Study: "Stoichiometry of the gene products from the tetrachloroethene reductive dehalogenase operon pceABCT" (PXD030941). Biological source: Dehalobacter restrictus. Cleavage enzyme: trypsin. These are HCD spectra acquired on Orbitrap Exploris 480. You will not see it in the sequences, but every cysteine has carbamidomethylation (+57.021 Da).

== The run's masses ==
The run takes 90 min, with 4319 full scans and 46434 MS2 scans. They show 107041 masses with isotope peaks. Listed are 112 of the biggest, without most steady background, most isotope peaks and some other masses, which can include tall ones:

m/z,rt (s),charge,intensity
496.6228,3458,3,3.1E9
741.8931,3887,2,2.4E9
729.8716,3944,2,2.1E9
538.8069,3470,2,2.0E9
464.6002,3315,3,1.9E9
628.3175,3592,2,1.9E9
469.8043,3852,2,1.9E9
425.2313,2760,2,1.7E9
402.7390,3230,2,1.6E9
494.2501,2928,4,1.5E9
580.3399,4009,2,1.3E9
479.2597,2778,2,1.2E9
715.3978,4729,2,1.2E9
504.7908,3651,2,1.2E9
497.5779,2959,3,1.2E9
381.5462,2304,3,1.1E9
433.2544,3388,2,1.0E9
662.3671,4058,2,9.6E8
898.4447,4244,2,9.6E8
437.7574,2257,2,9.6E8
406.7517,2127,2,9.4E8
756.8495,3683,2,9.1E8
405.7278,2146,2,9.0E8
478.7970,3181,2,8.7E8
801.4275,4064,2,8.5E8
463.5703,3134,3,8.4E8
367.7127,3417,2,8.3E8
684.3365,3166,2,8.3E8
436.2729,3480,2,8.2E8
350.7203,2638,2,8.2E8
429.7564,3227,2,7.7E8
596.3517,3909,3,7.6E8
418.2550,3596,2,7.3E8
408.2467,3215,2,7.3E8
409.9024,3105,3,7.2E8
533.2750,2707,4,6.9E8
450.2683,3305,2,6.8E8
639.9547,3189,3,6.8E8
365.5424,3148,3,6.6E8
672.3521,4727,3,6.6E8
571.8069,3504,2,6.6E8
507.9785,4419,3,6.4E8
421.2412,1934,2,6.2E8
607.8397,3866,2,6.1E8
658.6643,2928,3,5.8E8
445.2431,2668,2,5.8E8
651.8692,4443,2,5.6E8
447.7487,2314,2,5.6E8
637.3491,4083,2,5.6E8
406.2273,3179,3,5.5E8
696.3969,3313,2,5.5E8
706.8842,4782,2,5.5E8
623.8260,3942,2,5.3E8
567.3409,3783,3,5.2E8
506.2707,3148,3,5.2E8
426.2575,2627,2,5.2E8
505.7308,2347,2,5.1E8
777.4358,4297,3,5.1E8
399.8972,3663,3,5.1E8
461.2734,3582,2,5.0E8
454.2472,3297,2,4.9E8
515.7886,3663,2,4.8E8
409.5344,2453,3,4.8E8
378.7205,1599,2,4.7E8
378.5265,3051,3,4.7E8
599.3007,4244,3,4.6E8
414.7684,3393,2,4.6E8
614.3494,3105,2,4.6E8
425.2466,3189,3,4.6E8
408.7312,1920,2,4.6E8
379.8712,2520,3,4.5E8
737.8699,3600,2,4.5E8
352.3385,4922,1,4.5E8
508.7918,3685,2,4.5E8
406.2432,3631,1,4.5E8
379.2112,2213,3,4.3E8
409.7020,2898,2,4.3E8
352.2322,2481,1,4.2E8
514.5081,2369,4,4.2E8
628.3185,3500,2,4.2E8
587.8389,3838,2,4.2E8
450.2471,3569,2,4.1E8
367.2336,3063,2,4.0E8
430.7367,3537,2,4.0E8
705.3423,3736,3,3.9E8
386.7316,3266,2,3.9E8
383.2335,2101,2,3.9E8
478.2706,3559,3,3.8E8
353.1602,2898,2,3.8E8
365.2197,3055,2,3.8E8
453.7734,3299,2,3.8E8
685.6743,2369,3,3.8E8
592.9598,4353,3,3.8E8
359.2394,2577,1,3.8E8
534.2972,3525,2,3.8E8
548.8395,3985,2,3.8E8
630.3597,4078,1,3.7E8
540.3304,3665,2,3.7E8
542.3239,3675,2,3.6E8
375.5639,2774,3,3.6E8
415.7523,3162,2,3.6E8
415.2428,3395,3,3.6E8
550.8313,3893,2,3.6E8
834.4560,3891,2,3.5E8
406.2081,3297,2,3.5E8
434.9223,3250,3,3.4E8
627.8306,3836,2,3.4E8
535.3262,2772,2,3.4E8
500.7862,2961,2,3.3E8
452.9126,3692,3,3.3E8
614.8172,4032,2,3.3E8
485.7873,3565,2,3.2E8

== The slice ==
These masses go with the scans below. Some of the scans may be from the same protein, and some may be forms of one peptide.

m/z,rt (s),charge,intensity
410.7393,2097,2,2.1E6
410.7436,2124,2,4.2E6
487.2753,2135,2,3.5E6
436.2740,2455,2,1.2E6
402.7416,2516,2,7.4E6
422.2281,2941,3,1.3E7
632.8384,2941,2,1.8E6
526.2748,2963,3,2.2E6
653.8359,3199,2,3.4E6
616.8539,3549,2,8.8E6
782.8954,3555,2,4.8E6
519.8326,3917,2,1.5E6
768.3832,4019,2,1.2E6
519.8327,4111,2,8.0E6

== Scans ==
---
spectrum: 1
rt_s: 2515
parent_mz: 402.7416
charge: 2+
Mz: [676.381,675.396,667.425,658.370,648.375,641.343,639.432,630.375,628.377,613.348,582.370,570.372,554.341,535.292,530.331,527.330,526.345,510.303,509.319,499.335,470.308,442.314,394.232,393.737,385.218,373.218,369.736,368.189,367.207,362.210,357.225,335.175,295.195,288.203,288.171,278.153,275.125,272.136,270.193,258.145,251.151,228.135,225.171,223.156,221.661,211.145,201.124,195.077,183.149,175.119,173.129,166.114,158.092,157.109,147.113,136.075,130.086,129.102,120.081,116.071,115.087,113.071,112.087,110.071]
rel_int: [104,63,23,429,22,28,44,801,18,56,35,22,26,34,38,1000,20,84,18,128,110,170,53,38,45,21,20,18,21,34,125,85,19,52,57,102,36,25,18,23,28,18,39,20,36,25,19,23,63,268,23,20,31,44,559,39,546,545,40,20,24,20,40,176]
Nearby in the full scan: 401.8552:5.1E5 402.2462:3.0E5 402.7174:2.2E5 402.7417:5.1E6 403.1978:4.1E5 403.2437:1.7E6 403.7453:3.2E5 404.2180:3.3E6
Identified fragments:
- 147.113: y1+
- 278.153: y2+
- 335.175: y3+
- 535.292: y5+
- 648.375: y6+
- 270.193: b2+
- 357.225: b3+
- 470.308: b4+
- 527.330: b5+
- 658.370: b6+
- 129.102: y1-H2O+
- 130.086: y1-NH3+
- 509.319: b5-H2O+
- 510.303: b5-NH3+
- 641.343: b6-NH3+
- 442.314: a4+
- 499.335: a5+
- 630.375: a6+
- 393.737: precursor-H2O++
- 394.232: precursor-NH3++
- 173.129: internal IS-CO
- 201.124: internal IS
- 258.145: internal SIG
- 112.087: R-NH3 immonium
Plausible peptides:
1. RISIGMK (99%)
Source protein: ATP-dependent Clp protease ATP-binding subunit ClpX (clpX, A0A857DL16)

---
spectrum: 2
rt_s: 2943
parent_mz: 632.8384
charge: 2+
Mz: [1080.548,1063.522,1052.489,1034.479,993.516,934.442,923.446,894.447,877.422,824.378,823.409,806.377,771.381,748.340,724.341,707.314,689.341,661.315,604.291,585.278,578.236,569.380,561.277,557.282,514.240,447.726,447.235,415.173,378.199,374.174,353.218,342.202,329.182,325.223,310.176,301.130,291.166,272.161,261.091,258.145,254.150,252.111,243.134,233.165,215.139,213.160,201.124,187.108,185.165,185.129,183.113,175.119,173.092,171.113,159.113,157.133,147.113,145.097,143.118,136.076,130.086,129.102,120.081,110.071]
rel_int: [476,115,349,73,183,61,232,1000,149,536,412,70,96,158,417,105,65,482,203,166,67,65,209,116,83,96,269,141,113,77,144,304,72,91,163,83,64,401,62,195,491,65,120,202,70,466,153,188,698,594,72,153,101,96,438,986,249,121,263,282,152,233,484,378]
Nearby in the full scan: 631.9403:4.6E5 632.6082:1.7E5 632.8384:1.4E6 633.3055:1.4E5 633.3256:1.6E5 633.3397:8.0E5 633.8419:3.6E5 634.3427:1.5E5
Identified fragments:
- 147.113: y1+
- 310.176: y2+
- 447.235: y3+
- 561.277: y4+
- 724.341: y5+
- 823.409: y6+
- 894.447: y7+
- 447.726: y7++
- 993.516: y8+
- 1080.548: y9+
- 185.129: b2+
- 272.161: b3+
- 129.102: y1-H2O+
- 130.086: y1-NH3+
- 707.314: y5-NH3+
- 806.377: y6-NH3+
- 877.422: y7-NH3+
- 1063.522: y9-NH3+
- 254.150: b3-H2O+
- 353.218: b4-H2O+
- 157.133: a2+
- 143.118: internal VA-CO
- 159.113: internal SV-CO
- 171.113: internal VA
- 183.113: internal LS-H2O
- 187.108: internal SV
- 201.124: internal LS
- 252.111: internal NH
- 258.145: internal SVA
- 301.130: internal HY
- 415.173: internal YNH
- 514.240: internal VYNH
- 578.236: internal YNHY
- 110.071: H immonium
- 136.076: Y immonium
Plausible peptides:
1. ALSVAVYNHYK (99%)
Source protein: ATP-dependent Clp protease ATP-binding subunit ClpX (clpX, A0A857DL16)
Probably co-isolated: VIEVYGPESSGK, 2+, precursor 632.82. Ions: b2+ 213.160, y3+ 291.166, b3+ 342.202, y4+ 378.199, y6+ 604.291, y7+ 661.315, y8+ 824.378, y9+ 923.446, y10+ 1052.489

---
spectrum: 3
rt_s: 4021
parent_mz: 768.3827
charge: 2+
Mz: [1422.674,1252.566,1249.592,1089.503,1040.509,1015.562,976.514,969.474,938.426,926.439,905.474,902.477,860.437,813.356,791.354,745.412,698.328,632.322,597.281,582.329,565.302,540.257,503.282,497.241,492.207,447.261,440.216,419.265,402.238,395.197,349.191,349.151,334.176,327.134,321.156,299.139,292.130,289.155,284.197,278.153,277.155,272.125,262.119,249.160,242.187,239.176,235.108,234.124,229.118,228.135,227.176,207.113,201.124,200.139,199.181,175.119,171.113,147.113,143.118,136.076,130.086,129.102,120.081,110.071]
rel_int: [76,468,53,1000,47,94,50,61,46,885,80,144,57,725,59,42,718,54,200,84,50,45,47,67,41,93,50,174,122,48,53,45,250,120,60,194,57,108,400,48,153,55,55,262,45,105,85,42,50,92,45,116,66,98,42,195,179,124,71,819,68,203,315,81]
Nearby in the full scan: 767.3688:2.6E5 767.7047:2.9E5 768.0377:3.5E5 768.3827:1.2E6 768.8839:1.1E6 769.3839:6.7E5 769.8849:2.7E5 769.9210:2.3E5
Identified fragments:
- 175.119: y1+
- 540.257: y4+
- 597.281: y5+
- 698.328: y6+
- 813.356: y7+
- 926.439: y8+
- 1089.503: y9+
- 1252.566: y10+
- 1422.674: y12+
- 171.113: b2+
- 284.197: b3+
- 447.261: b4+
- 321.156: y2-NH3+
- 143.118: a2+
- 419.265: a4+
- 201.124: internal LD-CO
- 229.118: internal LD
- 299.139: internal YY-CO
- 327.134: internal YY
- 440.216: internal LYY
- 497.241: internal GLYY
- 136.076: Y immonium
Plausible peptides:
1. LGLYYLDTGAMYR (99%)
Source protein: Cytidylate kinase (cmk, A0A857DJ83)
Probably co-isolated: IYGADGVDFIGSSSADIENIEK, 3+, precursor 767.37. Ions: y1+ 147.113, b2+ 277.155, b3+ 334.176, y4+ 503.282, y5+ 632.322, y6+ 745.412, b8+ 791.354, y7+ 860.437, b9+ 938.426, y12+ 1249.592

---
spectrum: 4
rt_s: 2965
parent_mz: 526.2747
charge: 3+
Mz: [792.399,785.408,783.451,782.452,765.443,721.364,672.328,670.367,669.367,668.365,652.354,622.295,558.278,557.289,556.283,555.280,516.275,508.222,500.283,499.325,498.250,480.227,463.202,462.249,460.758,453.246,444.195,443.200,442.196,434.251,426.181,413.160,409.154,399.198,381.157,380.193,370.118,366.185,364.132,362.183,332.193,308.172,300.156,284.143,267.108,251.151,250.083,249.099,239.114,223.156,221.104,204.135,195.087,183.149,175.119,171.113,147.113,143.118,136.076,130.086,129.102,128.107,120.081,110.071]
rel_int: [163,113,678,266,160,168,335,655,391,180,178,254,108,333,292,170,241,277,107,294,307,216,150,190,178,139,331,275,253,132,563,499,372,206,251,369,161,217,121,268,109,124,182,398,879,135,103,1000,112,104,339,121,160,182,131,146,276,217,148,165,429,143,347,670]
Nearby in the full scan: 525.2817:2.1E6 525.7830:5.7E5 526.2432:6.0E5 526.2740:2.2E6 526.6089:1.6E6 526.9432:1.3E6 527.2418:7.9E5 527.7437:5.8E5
Identified fragments:
- 147.113: y1+
- 204.135: y2+
- 332.193: y4+
- 500.283: y6+
- 672.328: y8+
- 785.408: y9+
- 622.295: b5+
- 721.364: b6+
- 792.399: b7+
- 453.246: b8++
- 129.102: y1-H2O+
- 130.086: y1-NH3+
- 110.071: H immonium
Plausible peptides:
1. ENHLQVAIDGPAGAGK (80%)
2. EHNLQVAIDGPAGAGK (15%)
The order of two neighbouring residues is in doubt.
Source protein: Cytidylate kinase (cmk, A0A857DJ83), if the peptide is right

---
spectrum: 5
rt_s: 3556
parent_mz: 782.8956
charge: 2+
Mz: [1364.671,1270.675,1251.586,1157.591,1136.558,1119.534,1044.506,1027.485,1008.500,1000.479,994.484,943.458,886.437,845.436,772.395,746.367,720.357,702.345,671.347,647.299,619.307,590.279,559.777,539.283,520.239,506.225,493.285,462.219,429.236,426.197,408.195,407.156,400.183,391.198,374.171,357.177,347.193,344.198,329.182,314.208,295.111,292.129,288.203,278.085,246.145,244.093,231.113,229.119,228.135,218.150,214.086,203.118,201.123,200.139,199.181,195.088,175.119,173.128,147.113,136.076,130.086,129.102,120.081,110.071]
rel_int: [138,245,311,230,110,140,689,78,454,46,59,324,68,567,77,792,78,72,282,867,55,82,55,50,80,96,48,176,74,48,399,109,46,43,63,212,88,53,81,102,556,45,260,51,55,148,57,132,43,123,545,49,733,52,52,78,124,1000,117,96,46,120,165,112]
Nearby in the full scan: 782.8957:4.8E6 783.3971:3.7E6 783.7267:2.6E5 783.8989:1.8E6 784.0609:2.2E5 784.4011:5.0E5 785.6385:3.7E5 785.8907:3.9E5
Identified fragments:
- 147.113: y1+
- 218.150: y2+
- 347.193: y3+
- 462.219: y4+
- 590.279: y5+
- 647.299: y6+
- 746.367: y7+
- 845.436: y8+
- 1008.500: y9+
- 1136.558: y10+
- 1251.586: y11+
- 1364.671: y12+
- 201.123: b2+
- 314.208: b3+
- 429.236: b4+
- 720.357: b6+
- 129.102: y1-H2O+
- 130.086: y1-NH3+
- 200.139: y2-H2O+
- 329.182: y3-H2O+
- 1119.534: y10-NH3+
- 559.777: y10-H2O++
- 539.283: b5-H2O+
- 702.345: b6-H2O+
- 173.128: a2+
- 229.119: internal LD
- 244.093: internal DQ
- 292.129: internal QY
- 357.177: internal LDQ
- 391.198: internal QYV
- 400.183: internal VGQD
- 407.156: internal DQY
- 506.225: internal DQYV
- 520.239: internal LDQY
- 136.076: Y immonium
Plausible peptides:
1. SILDQYVVGQDEAK (99%)
Source protein: ATP-dependent Clp protease ATP-binding subunit ClpX (clpX, A0A857DL16)

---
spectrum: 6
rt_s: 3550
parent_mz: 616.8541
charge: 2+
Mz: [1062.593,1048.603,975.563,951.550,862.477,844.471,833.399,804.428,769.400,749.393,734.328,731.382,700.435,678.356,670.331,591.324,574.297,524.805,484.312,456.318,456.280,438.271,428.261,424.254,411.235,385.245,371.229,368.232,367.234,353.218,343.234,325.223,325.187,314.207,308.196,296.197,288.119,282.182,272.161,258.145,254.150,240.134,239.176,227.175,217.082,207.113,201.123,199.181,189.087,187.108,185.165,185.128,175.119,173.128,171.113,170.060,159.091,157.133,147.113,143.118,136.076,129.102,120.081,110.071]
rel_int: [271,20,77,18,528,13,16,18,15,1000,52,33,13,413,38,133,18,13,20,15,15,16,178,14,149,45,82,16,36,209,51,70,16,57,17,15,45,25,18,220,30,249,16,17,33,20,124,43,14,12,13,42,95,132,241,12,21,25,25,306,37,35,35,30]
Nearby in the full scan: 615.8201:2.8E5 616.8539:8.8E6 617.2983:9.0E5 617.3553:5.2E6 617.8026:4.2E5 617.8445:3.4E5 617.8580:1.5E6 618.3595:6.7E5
Identified fragments:
- 175.119: y1+
- 428.261: y4+
- 591.324: y5+
- 678.356: y6+
- 749.393: y7+
- 862.477: y8+
- 975.563: y9+
- 1062.593: y10+
- 171.113: b2+
- 258.145: b3+
- 371.229: b4+
- 484.312: b5+
- 411.235: y4-NH3+
- 574.297: y5-NH3+
- 731.382: y7-H2O+
- 844.471: y8-H2O+
- 240.134: b3-H2O+
- 353.218: b4-H2O+
- 143.118: a2+
- 343.234: a4+
- 456.318: a5+
- 157.133: internal IA-CO
- 173.128: internal SL-CO
- 185.128: internal IA
- 187.108: internal VS
- 199.181: internal LI-CO
- 201.123: internal SL
- 227.175: internal LI
- 254.150: internal PGV
- 272.161: internal IAS
- 296.197: internal SLI-H2O
- 314.207: internal SLI
- 385.245: internal SLIA
- 136.076: Y immonium
Plausible peptides:
1. AVSLIASYPGVR (99%)
Source protein: Cytidylate kinase (cmk, A0A857DJ83)

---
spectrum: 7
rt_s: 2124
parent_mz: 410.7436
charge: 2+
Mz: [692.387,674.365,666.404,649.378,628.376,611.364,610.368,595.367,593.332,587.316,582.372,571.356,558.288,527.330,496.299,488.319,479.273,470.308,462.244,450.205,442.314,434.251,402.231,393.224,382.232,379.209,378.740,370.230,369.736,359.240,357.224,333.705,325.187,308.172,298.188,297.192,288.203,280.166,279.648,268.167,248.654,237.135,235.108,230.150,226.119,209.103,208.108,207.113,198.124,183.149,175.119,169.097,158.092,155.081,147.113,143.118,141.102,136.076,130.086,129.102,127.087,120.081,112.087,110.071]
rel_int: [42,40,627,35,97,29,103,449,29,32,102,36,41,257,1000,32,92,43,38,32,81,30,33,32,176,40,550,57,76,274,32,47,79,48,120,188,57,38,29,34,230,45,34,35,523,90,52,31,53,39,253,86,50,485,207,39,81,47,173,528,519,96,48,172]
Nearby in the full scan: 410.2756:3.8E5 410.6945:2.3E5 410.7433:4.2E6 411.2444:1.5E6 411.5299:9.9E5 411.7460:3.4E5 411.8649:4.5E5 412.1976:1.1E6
Identified fragments:
- 175.119: y1+
- 288.203: y2+
- 359.240: y3+
- 496.299: y4+
- 248.654: y4++
- 595.367: y5+
- 298.188: y5++
- 666.404: y6+
- 333.705: y6++
- 382.232: y7++
- 155.081: b2+
- 226.119: b3+
- 325.187: b4+
- 462.244: b5+
- 158.092: y1-NH3+
- 479.273: y4-NH3+
- 649.378: y6-NH3+
- 208.108: b3-H2O+
- 127.087: a2+
- 198.124: a3+
- 297.192: a4+
- 434.251: a5+
- 402.231: precursor-NH3++
- 141.102: internal PA-CO
- 169.097: internal PA
- 209.103: internal HA
- 237.135: internal VH
- 268.167: internal PAV
- 308.172: internal AVH
- 379.209: internal AVHA
- 110.071: H immonium
- 112.087: R-NH3 immonium
Plausible peptides:
1. GPAVHALR (99%)
Probably co-isolated: RISIGM(+15.99)K, 2+, precursor 410.74. Ions: y1+ 147.113, b3+ 357.224, b4+ 470.308, b5+ 527.330, b6+ 674.365

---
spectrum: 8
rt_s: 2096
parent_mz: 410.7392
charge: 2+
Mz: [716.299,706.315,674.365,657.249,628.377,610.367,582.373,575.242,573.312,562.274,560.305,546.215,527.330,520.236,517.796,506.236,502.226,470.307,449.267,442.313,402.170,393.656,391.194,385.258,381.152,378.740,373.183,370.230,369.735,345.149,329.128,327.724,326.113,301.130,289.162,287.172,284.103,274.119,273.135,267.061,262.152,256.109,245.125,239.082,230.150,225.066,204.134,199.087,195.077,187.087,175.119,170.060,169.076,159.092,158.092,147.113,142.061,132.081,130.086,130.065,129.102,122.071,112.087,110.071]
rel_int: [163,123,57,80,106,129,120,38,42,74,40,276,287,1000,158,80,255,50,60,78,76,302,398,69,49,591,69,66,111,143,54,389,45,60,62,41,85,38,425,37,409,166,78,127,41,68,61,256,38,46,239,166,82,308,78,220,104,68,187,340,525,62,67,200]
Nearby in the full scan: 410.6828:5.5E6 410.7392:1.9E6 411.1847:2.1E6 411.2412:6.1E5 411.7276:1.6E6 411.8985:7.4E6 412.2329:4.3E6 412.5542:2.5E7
Against scan 1, the neutral mass is about 16.00 Da heavier. Recurring here: that scan's b4+, b5+ and y1+. Shifted by that mass: scan 1's b6+ to 674.365.
Identified fragments:
- 147.113: y1+
- 470.307: b4+
- 527.330: b5+
- 674.365: b6+
- 129.102: y1-H2O+
- 130.086: y1-NH3+
- 230.150: y2-CH4SO+
- 287.172: y3-CH4SO+
- 610.367: b6-CH4SO+
- 442.313: a4+
- 378.740: precursor-CH4SO++
- 112.087: R-NH3 immonium
Plausible peptides:
1. RISIGM(+15.99)K (90%)
Source protein: ATP-dependent Clp protease ATP-binding subunit ClpX (clpX, A0A857DL16)

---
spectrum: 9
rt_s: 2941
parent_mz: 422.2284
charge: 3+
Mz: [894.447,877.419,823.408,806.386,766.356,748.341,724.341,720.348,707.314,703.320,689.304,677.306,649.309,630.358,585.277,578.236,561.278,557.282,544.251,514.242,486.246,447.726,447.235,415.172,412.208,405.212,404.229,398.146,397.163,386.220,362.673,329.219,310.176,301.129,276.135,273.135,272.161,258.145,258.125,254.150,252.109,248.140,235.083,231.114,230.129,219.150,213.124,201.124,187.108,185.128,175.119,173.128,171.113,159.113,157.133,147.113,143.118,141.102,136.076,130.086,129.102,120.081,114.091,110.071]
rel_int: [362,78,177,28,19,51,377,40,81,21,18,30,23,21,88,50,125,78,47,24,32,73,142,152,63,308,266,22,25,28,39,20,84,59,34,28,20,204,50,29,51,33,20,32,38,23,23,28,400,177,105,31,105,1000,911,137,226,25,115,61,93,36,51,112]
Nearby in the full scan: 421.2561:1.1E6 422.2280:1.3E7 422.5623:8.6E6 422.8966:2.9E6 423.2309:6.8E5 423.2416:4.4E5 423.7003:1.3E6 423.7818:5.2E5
Same neutral mass as scan 2, in a different charge state and at about the same time. Recurring here: that scan's y1+, y2+, y3+, y4+, y5+, y6+, y7+ and y7++.
Identified fragments:
- 147.113: y1+
- 310.176: y2+
- 447.235: y3+
- 561.278: y4+
- 724.341: y5+
- 362.673: y5++
- 823.408: y6+
- 412.208: y6++
- 894.447: y7+
- 447.726: y7++
- 185.128: b2+
- 272.161: b3+
- 129.102: y1-H2O+
- 130.086: y1-NH3+
- 544.251: y4-NH3+
- 707.314: y5-NH3+
- 806.386: y6-NH3+
- 877.419: y7-NH3+
- 254.150: b3-H2O+
- 157.133: a2+
- 143.118: internal VA-CO
- 159.113: internal SV-CO
- 171.113: internal VA
- 173.128: internal LS-CO
- 187.108: internal SV
- 201.124: internal LS
- 252.109: internal NH
- 258.145: internal SVA
- 273.135: internal HY-CO
- 301.129: internal HY
- 415.172: internal YNH
- 514.242: internal VYNH
- 578.236: internal YNHY
- 110.071: H immonium
- 136.076: Y immonium
Plausible peptides:
1. ALSVAVYNHYK (99%)
Source protein: ATP-dependent Clp protease ATP-binding subunit ClpX (clpX, A0A857DL16)

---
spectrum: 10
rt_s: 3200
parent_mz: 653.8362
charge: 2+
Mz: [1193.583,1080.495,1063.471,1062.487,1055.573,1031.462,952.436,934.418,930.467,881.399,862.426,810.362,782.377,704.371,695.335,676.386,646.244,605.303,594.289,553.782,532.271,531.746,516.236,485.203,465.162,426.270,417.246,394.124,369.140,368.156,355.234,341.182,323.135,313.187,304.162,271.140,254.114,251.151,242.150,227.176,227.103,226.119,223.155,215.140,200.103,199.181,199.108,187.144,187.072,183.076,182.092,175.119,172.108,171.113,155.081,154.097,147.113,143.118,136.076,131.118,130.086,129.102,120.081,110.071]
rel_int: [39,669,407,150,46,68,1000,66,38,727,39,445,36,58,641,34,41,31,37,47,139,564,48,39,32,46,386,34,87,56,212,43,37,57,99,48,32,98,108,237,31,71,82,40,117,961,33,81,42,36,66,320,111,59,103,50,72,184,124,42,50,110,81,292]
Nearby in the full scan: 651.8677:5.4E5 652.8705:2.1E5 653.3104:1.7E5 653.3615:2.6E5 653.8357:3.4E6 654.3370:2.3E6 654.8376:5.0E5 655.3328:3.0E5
Identified fragments:
- 175.119: y1+
- 304.162: y2+
- 417.246: y3+
- 532.271: y4+
- 695.335: y5+
- 810.362: y6+
- 881.399: y7+
- 952.436: y8+
- 1080.495: y9+
- 1193.583: y10+
- 227.176: b2+
- 355.234: b3+
- 426.270: b4+
- 934.418: y8-H2O+
- 1062.487: y9-H2O+
- 1063.471: y9-NH3+
- 531.746: y9-H2O++
- 199.181: a2+
- 172.108: internal QA-CO
- 187.072: internal AD
- 200.103: internal QA
- 242.150: internal IQ
- 271.140: internal QAA
- 313.187: internal IQA
- 394.124: internal DYD
- 465.162: internal ADYD
- 136.076: Y immonium
Plausible peptides:
1. LIQAADYDIER (99%)
Source protein: ATP-dependent Clp protease ATP-binding subunit ClpX (clpX, A0A857DL16)

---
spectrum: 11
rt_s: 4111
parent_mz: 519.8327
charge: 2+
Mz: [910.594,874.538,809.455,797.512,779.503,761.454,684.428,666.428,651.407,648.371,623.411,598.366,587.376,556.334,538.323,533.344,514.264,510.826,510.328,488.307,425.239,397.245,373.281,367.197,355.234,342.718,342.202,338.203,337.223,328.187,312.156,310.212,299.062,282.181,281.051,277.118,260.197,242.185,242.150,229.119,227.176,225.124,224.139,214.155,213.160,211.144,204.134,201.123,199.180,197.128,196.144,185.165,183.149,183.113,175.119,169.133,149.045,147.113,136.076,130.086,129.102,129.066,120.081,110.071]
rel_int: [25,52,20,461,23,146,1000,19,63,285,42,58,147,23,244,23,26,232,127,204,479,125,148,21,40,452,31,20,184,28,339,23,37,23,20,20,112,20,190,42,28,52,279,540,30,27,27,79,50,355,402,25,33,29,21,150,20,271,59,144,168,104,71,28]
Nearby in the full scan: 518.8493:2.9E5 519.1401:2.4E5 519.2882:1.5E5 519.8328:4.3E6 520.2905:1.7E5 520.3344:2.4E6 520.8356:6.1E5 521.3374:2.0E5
Identified fragments:
- 147.113: y1+
- 260.197: y2+
- 373.281: y3+
- 488.307: y4+
- 587.376: y5+
- 684.428: y6+
- 342.718: y6++
- 797.512: y7+
- 910.594: y8+
- 242.150: b2+
- 355.234: b3+
- 129.102: y1-H2O+
- 130.086: y1-NH3+
- 242.185: y2-H2O+
- 779.503: y7-H2O+
- 224.139: b2-H2O+
- 225.124: b2-NH3+
- 337.223: b3-H2O+
- 533.344: b5-H2O+
- 648.371: b6-H2O+
- 761.454: b7-H2O+
- 874.538: b8-H2O+
- 214.155: a2+
- 510.826: precursor-H2O++
- 169.133: internal PV-CO
- 183.149: internal LP-CO
- 197.128: internal PV
- 199.180: internal IL-CO
- 201.123: internal DL-CO
- 211.144: internal LP
- 227.176: internal IL
- 229.119: internal DL
- 310.212: internal LPV
- 312.156: internal PVD
- 328.187: internal VDL
- 342.202: internal DLL
- 425.239: internal LPVD
- 538.323: internal PVDLL
Plausible peptides:
1. QILPVDLLK (99%)
Source protein: ATP-dependent Clp protease ATP-binding subunit ClpX (clpX, A0A857DL16)

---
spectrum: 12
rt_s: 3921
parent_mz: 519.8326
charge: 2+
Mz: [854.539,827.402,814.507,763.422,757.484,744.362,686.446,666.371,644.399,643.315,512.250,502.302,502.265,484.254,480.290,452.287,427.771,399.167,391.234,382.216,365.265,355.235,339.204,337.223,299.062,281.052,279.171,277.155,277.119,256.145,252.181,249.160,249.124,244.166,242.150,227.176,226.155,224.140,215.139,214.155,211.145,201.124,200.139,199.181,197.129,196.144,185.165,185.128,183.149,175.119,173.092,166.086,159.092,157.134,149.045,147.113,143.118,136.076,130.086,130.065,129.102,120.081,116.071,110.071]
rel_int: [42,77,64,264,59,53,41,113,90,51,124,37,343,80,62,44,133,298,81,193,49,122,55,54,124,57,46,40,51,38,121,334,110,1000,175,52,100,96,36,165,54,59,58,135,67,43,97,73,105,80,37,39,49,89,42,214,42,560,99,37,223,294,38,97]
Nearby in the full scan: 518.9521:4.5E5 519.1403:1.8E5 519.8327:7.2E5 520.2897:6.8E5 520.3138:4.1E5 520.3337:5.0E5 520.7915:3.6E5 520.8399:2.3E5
Same precursor as scan 11, but 3 min earlier. Recurring here: that scan's b2+, b3+ and y1+.
Identified fragments:
- 147.113: y1+
- 242.150: b2+
- 355.235: b3+
- 452.287: b4+
- 129.102: y1-H2O+
- 130.086: y1-NH3+
- 224.140: b2-H2O+
- 337.223: b3-H2O+
- 214.155: a2+
Plausible peptides:
1. QILPVDLLK (90%)
Source protein: ATP-dependent Clp protease ATP-binding subunit ClpX (clpX, A0A857DL16)

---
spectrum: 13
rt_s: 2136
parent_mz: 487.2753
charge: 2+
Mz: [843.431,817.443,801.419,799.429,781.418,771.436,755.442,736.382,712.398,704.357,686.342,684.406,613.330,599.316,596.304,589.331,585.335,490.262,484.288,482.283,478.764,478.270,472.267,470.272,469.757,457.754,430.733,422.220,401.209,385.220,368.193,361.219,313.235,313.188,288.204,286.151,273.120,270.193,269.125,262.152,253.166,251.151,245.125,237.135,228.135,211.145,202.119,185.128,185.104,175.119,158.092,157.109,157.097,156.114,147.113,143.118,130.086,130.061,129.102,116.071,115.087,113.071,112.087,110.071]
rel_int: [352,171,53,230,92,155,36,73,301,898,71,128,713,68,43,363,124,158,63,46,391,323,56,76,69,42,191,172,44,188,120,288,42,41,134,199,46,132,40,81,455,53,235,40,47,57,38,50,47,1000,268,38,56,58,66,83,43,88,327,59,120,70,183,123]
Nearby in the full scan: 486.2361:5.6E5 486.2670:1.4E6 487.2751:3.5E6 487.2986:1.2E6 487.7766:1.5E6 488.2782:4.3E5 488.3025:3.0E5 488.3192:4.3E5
Identified fragments:
- 175.119: y1+
- 262.152: y2+
- 361.219: y3+
- 490.262: y4+
- 589.331: y5+
- 704.357: y6+
- 430.733: y7++
- 270.193: b2+
- 385.220: b3+
- 484.288: b4+
- 613.330: b5+
- 712.398: b6+
- 799.429: b7+
- 157.109: y1-H2O+
- 158.092: y1-NH3+
- 245.125: y2-NH3+
- 686.342: y6-H2O+
- 843.431: y7-NH3+
- 422.220: y7-NH3++
- 253.166: b2-NH3+
- 368.193: b3-NH3+
- 596.304: b5-NH3+
- 781.418: b7-H2O+
- 585.335: a5+
- 684.406: a6+
- 771.436: a7+
- 478.270: precursor-H2O++
- 478.764: precursor-NH3++
- 112.087: R-NH3 immonium
Plausible peptides:
1. IRDVEVSR (99%)
Source protein: Cytidylate kinase (cmk, A0A857DJ83)

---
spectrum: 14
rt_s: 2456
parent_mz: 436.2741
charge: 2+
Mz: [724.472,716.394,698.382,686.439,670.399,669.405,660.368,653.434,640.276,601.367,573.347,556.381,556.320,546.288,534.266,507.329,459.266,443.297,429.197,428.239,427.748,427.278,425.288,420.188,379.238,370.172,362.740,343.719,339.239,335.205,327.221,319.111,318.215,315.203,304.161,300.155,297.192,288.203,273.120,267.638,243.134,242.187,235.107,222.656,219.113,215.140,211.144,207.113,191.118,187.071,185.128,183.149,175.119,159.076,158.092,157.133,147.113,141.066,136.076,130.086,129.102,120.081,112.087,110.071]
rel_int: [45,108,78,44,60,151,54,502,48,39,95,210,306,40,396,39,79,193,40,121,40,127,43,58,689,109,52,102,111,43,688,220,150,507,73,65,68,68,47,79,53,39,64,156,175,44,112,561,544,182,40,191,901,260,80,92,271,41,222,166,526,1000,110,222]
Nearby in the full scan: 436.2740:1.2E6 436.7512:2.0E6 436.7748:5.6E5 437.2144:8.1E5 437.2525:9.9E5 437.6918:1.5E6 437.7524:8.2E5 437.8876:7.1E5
Identified fragments:
- 147.113: y1+
- 315.203: y3+
- 443.297: y4+
- 556.381: y5+
- 653.434: y6+
- 327.221: y6++
- 724.472: y7+
- 362.740: y7++
- 219.113: b2+
- 129.102: y1-H2O+
- 130.086: y1-NH3+
- 297.192: y3-H2O+
- 425.288: y4-H2O+
- 191.118: a2+
- 339.239: internal PLK
- 507.329: internal PLKPA
- 120.081: F immonium
Plausible peptides:
1. FAPLKPAK (99%)
Source protein: Cytidylate kinase (cmk, A0A857DJ83)

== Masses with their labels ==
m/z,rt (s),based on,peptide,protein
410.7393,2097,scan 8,RISIGM(+15.99)K,clpX
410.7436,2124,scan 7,GPAVHALR,-
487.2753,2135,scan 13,IRDVEVSR,cmk
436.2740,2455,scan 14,FAPLKPAK,cmk
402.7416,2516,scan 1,RISIGMK,clpX
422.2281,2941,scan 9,ALSVAVYNHYK,clpX
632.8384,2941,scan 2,ALSVAVYNHYK,clpX
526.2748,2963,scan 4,ENHLQVAIDGPAGAGK (uncertain),"cmk, if the peptide is right"
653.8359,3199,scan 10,LIQAADYDIER,clpX
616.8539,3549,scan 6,AVSLIASYPGVR,cmk
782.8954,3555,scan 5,SILDQYVVGQDEAK,clpX
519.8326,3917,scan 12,QILPVDLLK,clpX
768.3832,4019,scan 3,LGLYYLDTGAMYR,cmk
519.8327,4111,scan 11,QILPVDLLK,clpX

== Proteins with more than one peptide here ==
- Scans 1, 2, 5, 8, 9, 10, 11 and 12: 5 peptides of ATP-dependent Clp protease ATP-binding subunit ClpX (clpX, A0A857DL16). These scans cover residues 69-82, 84-101, 162-172 and 284-292 of its 417 residues.
- Scans 3, 6, 13 and 14: 4 peptides of Cytidylate kinase (cmk, A0A857DJ83). These scans cover residues 32-44, 93-112 and 192-199 of its 225 residues. Scan 4 may belong here too.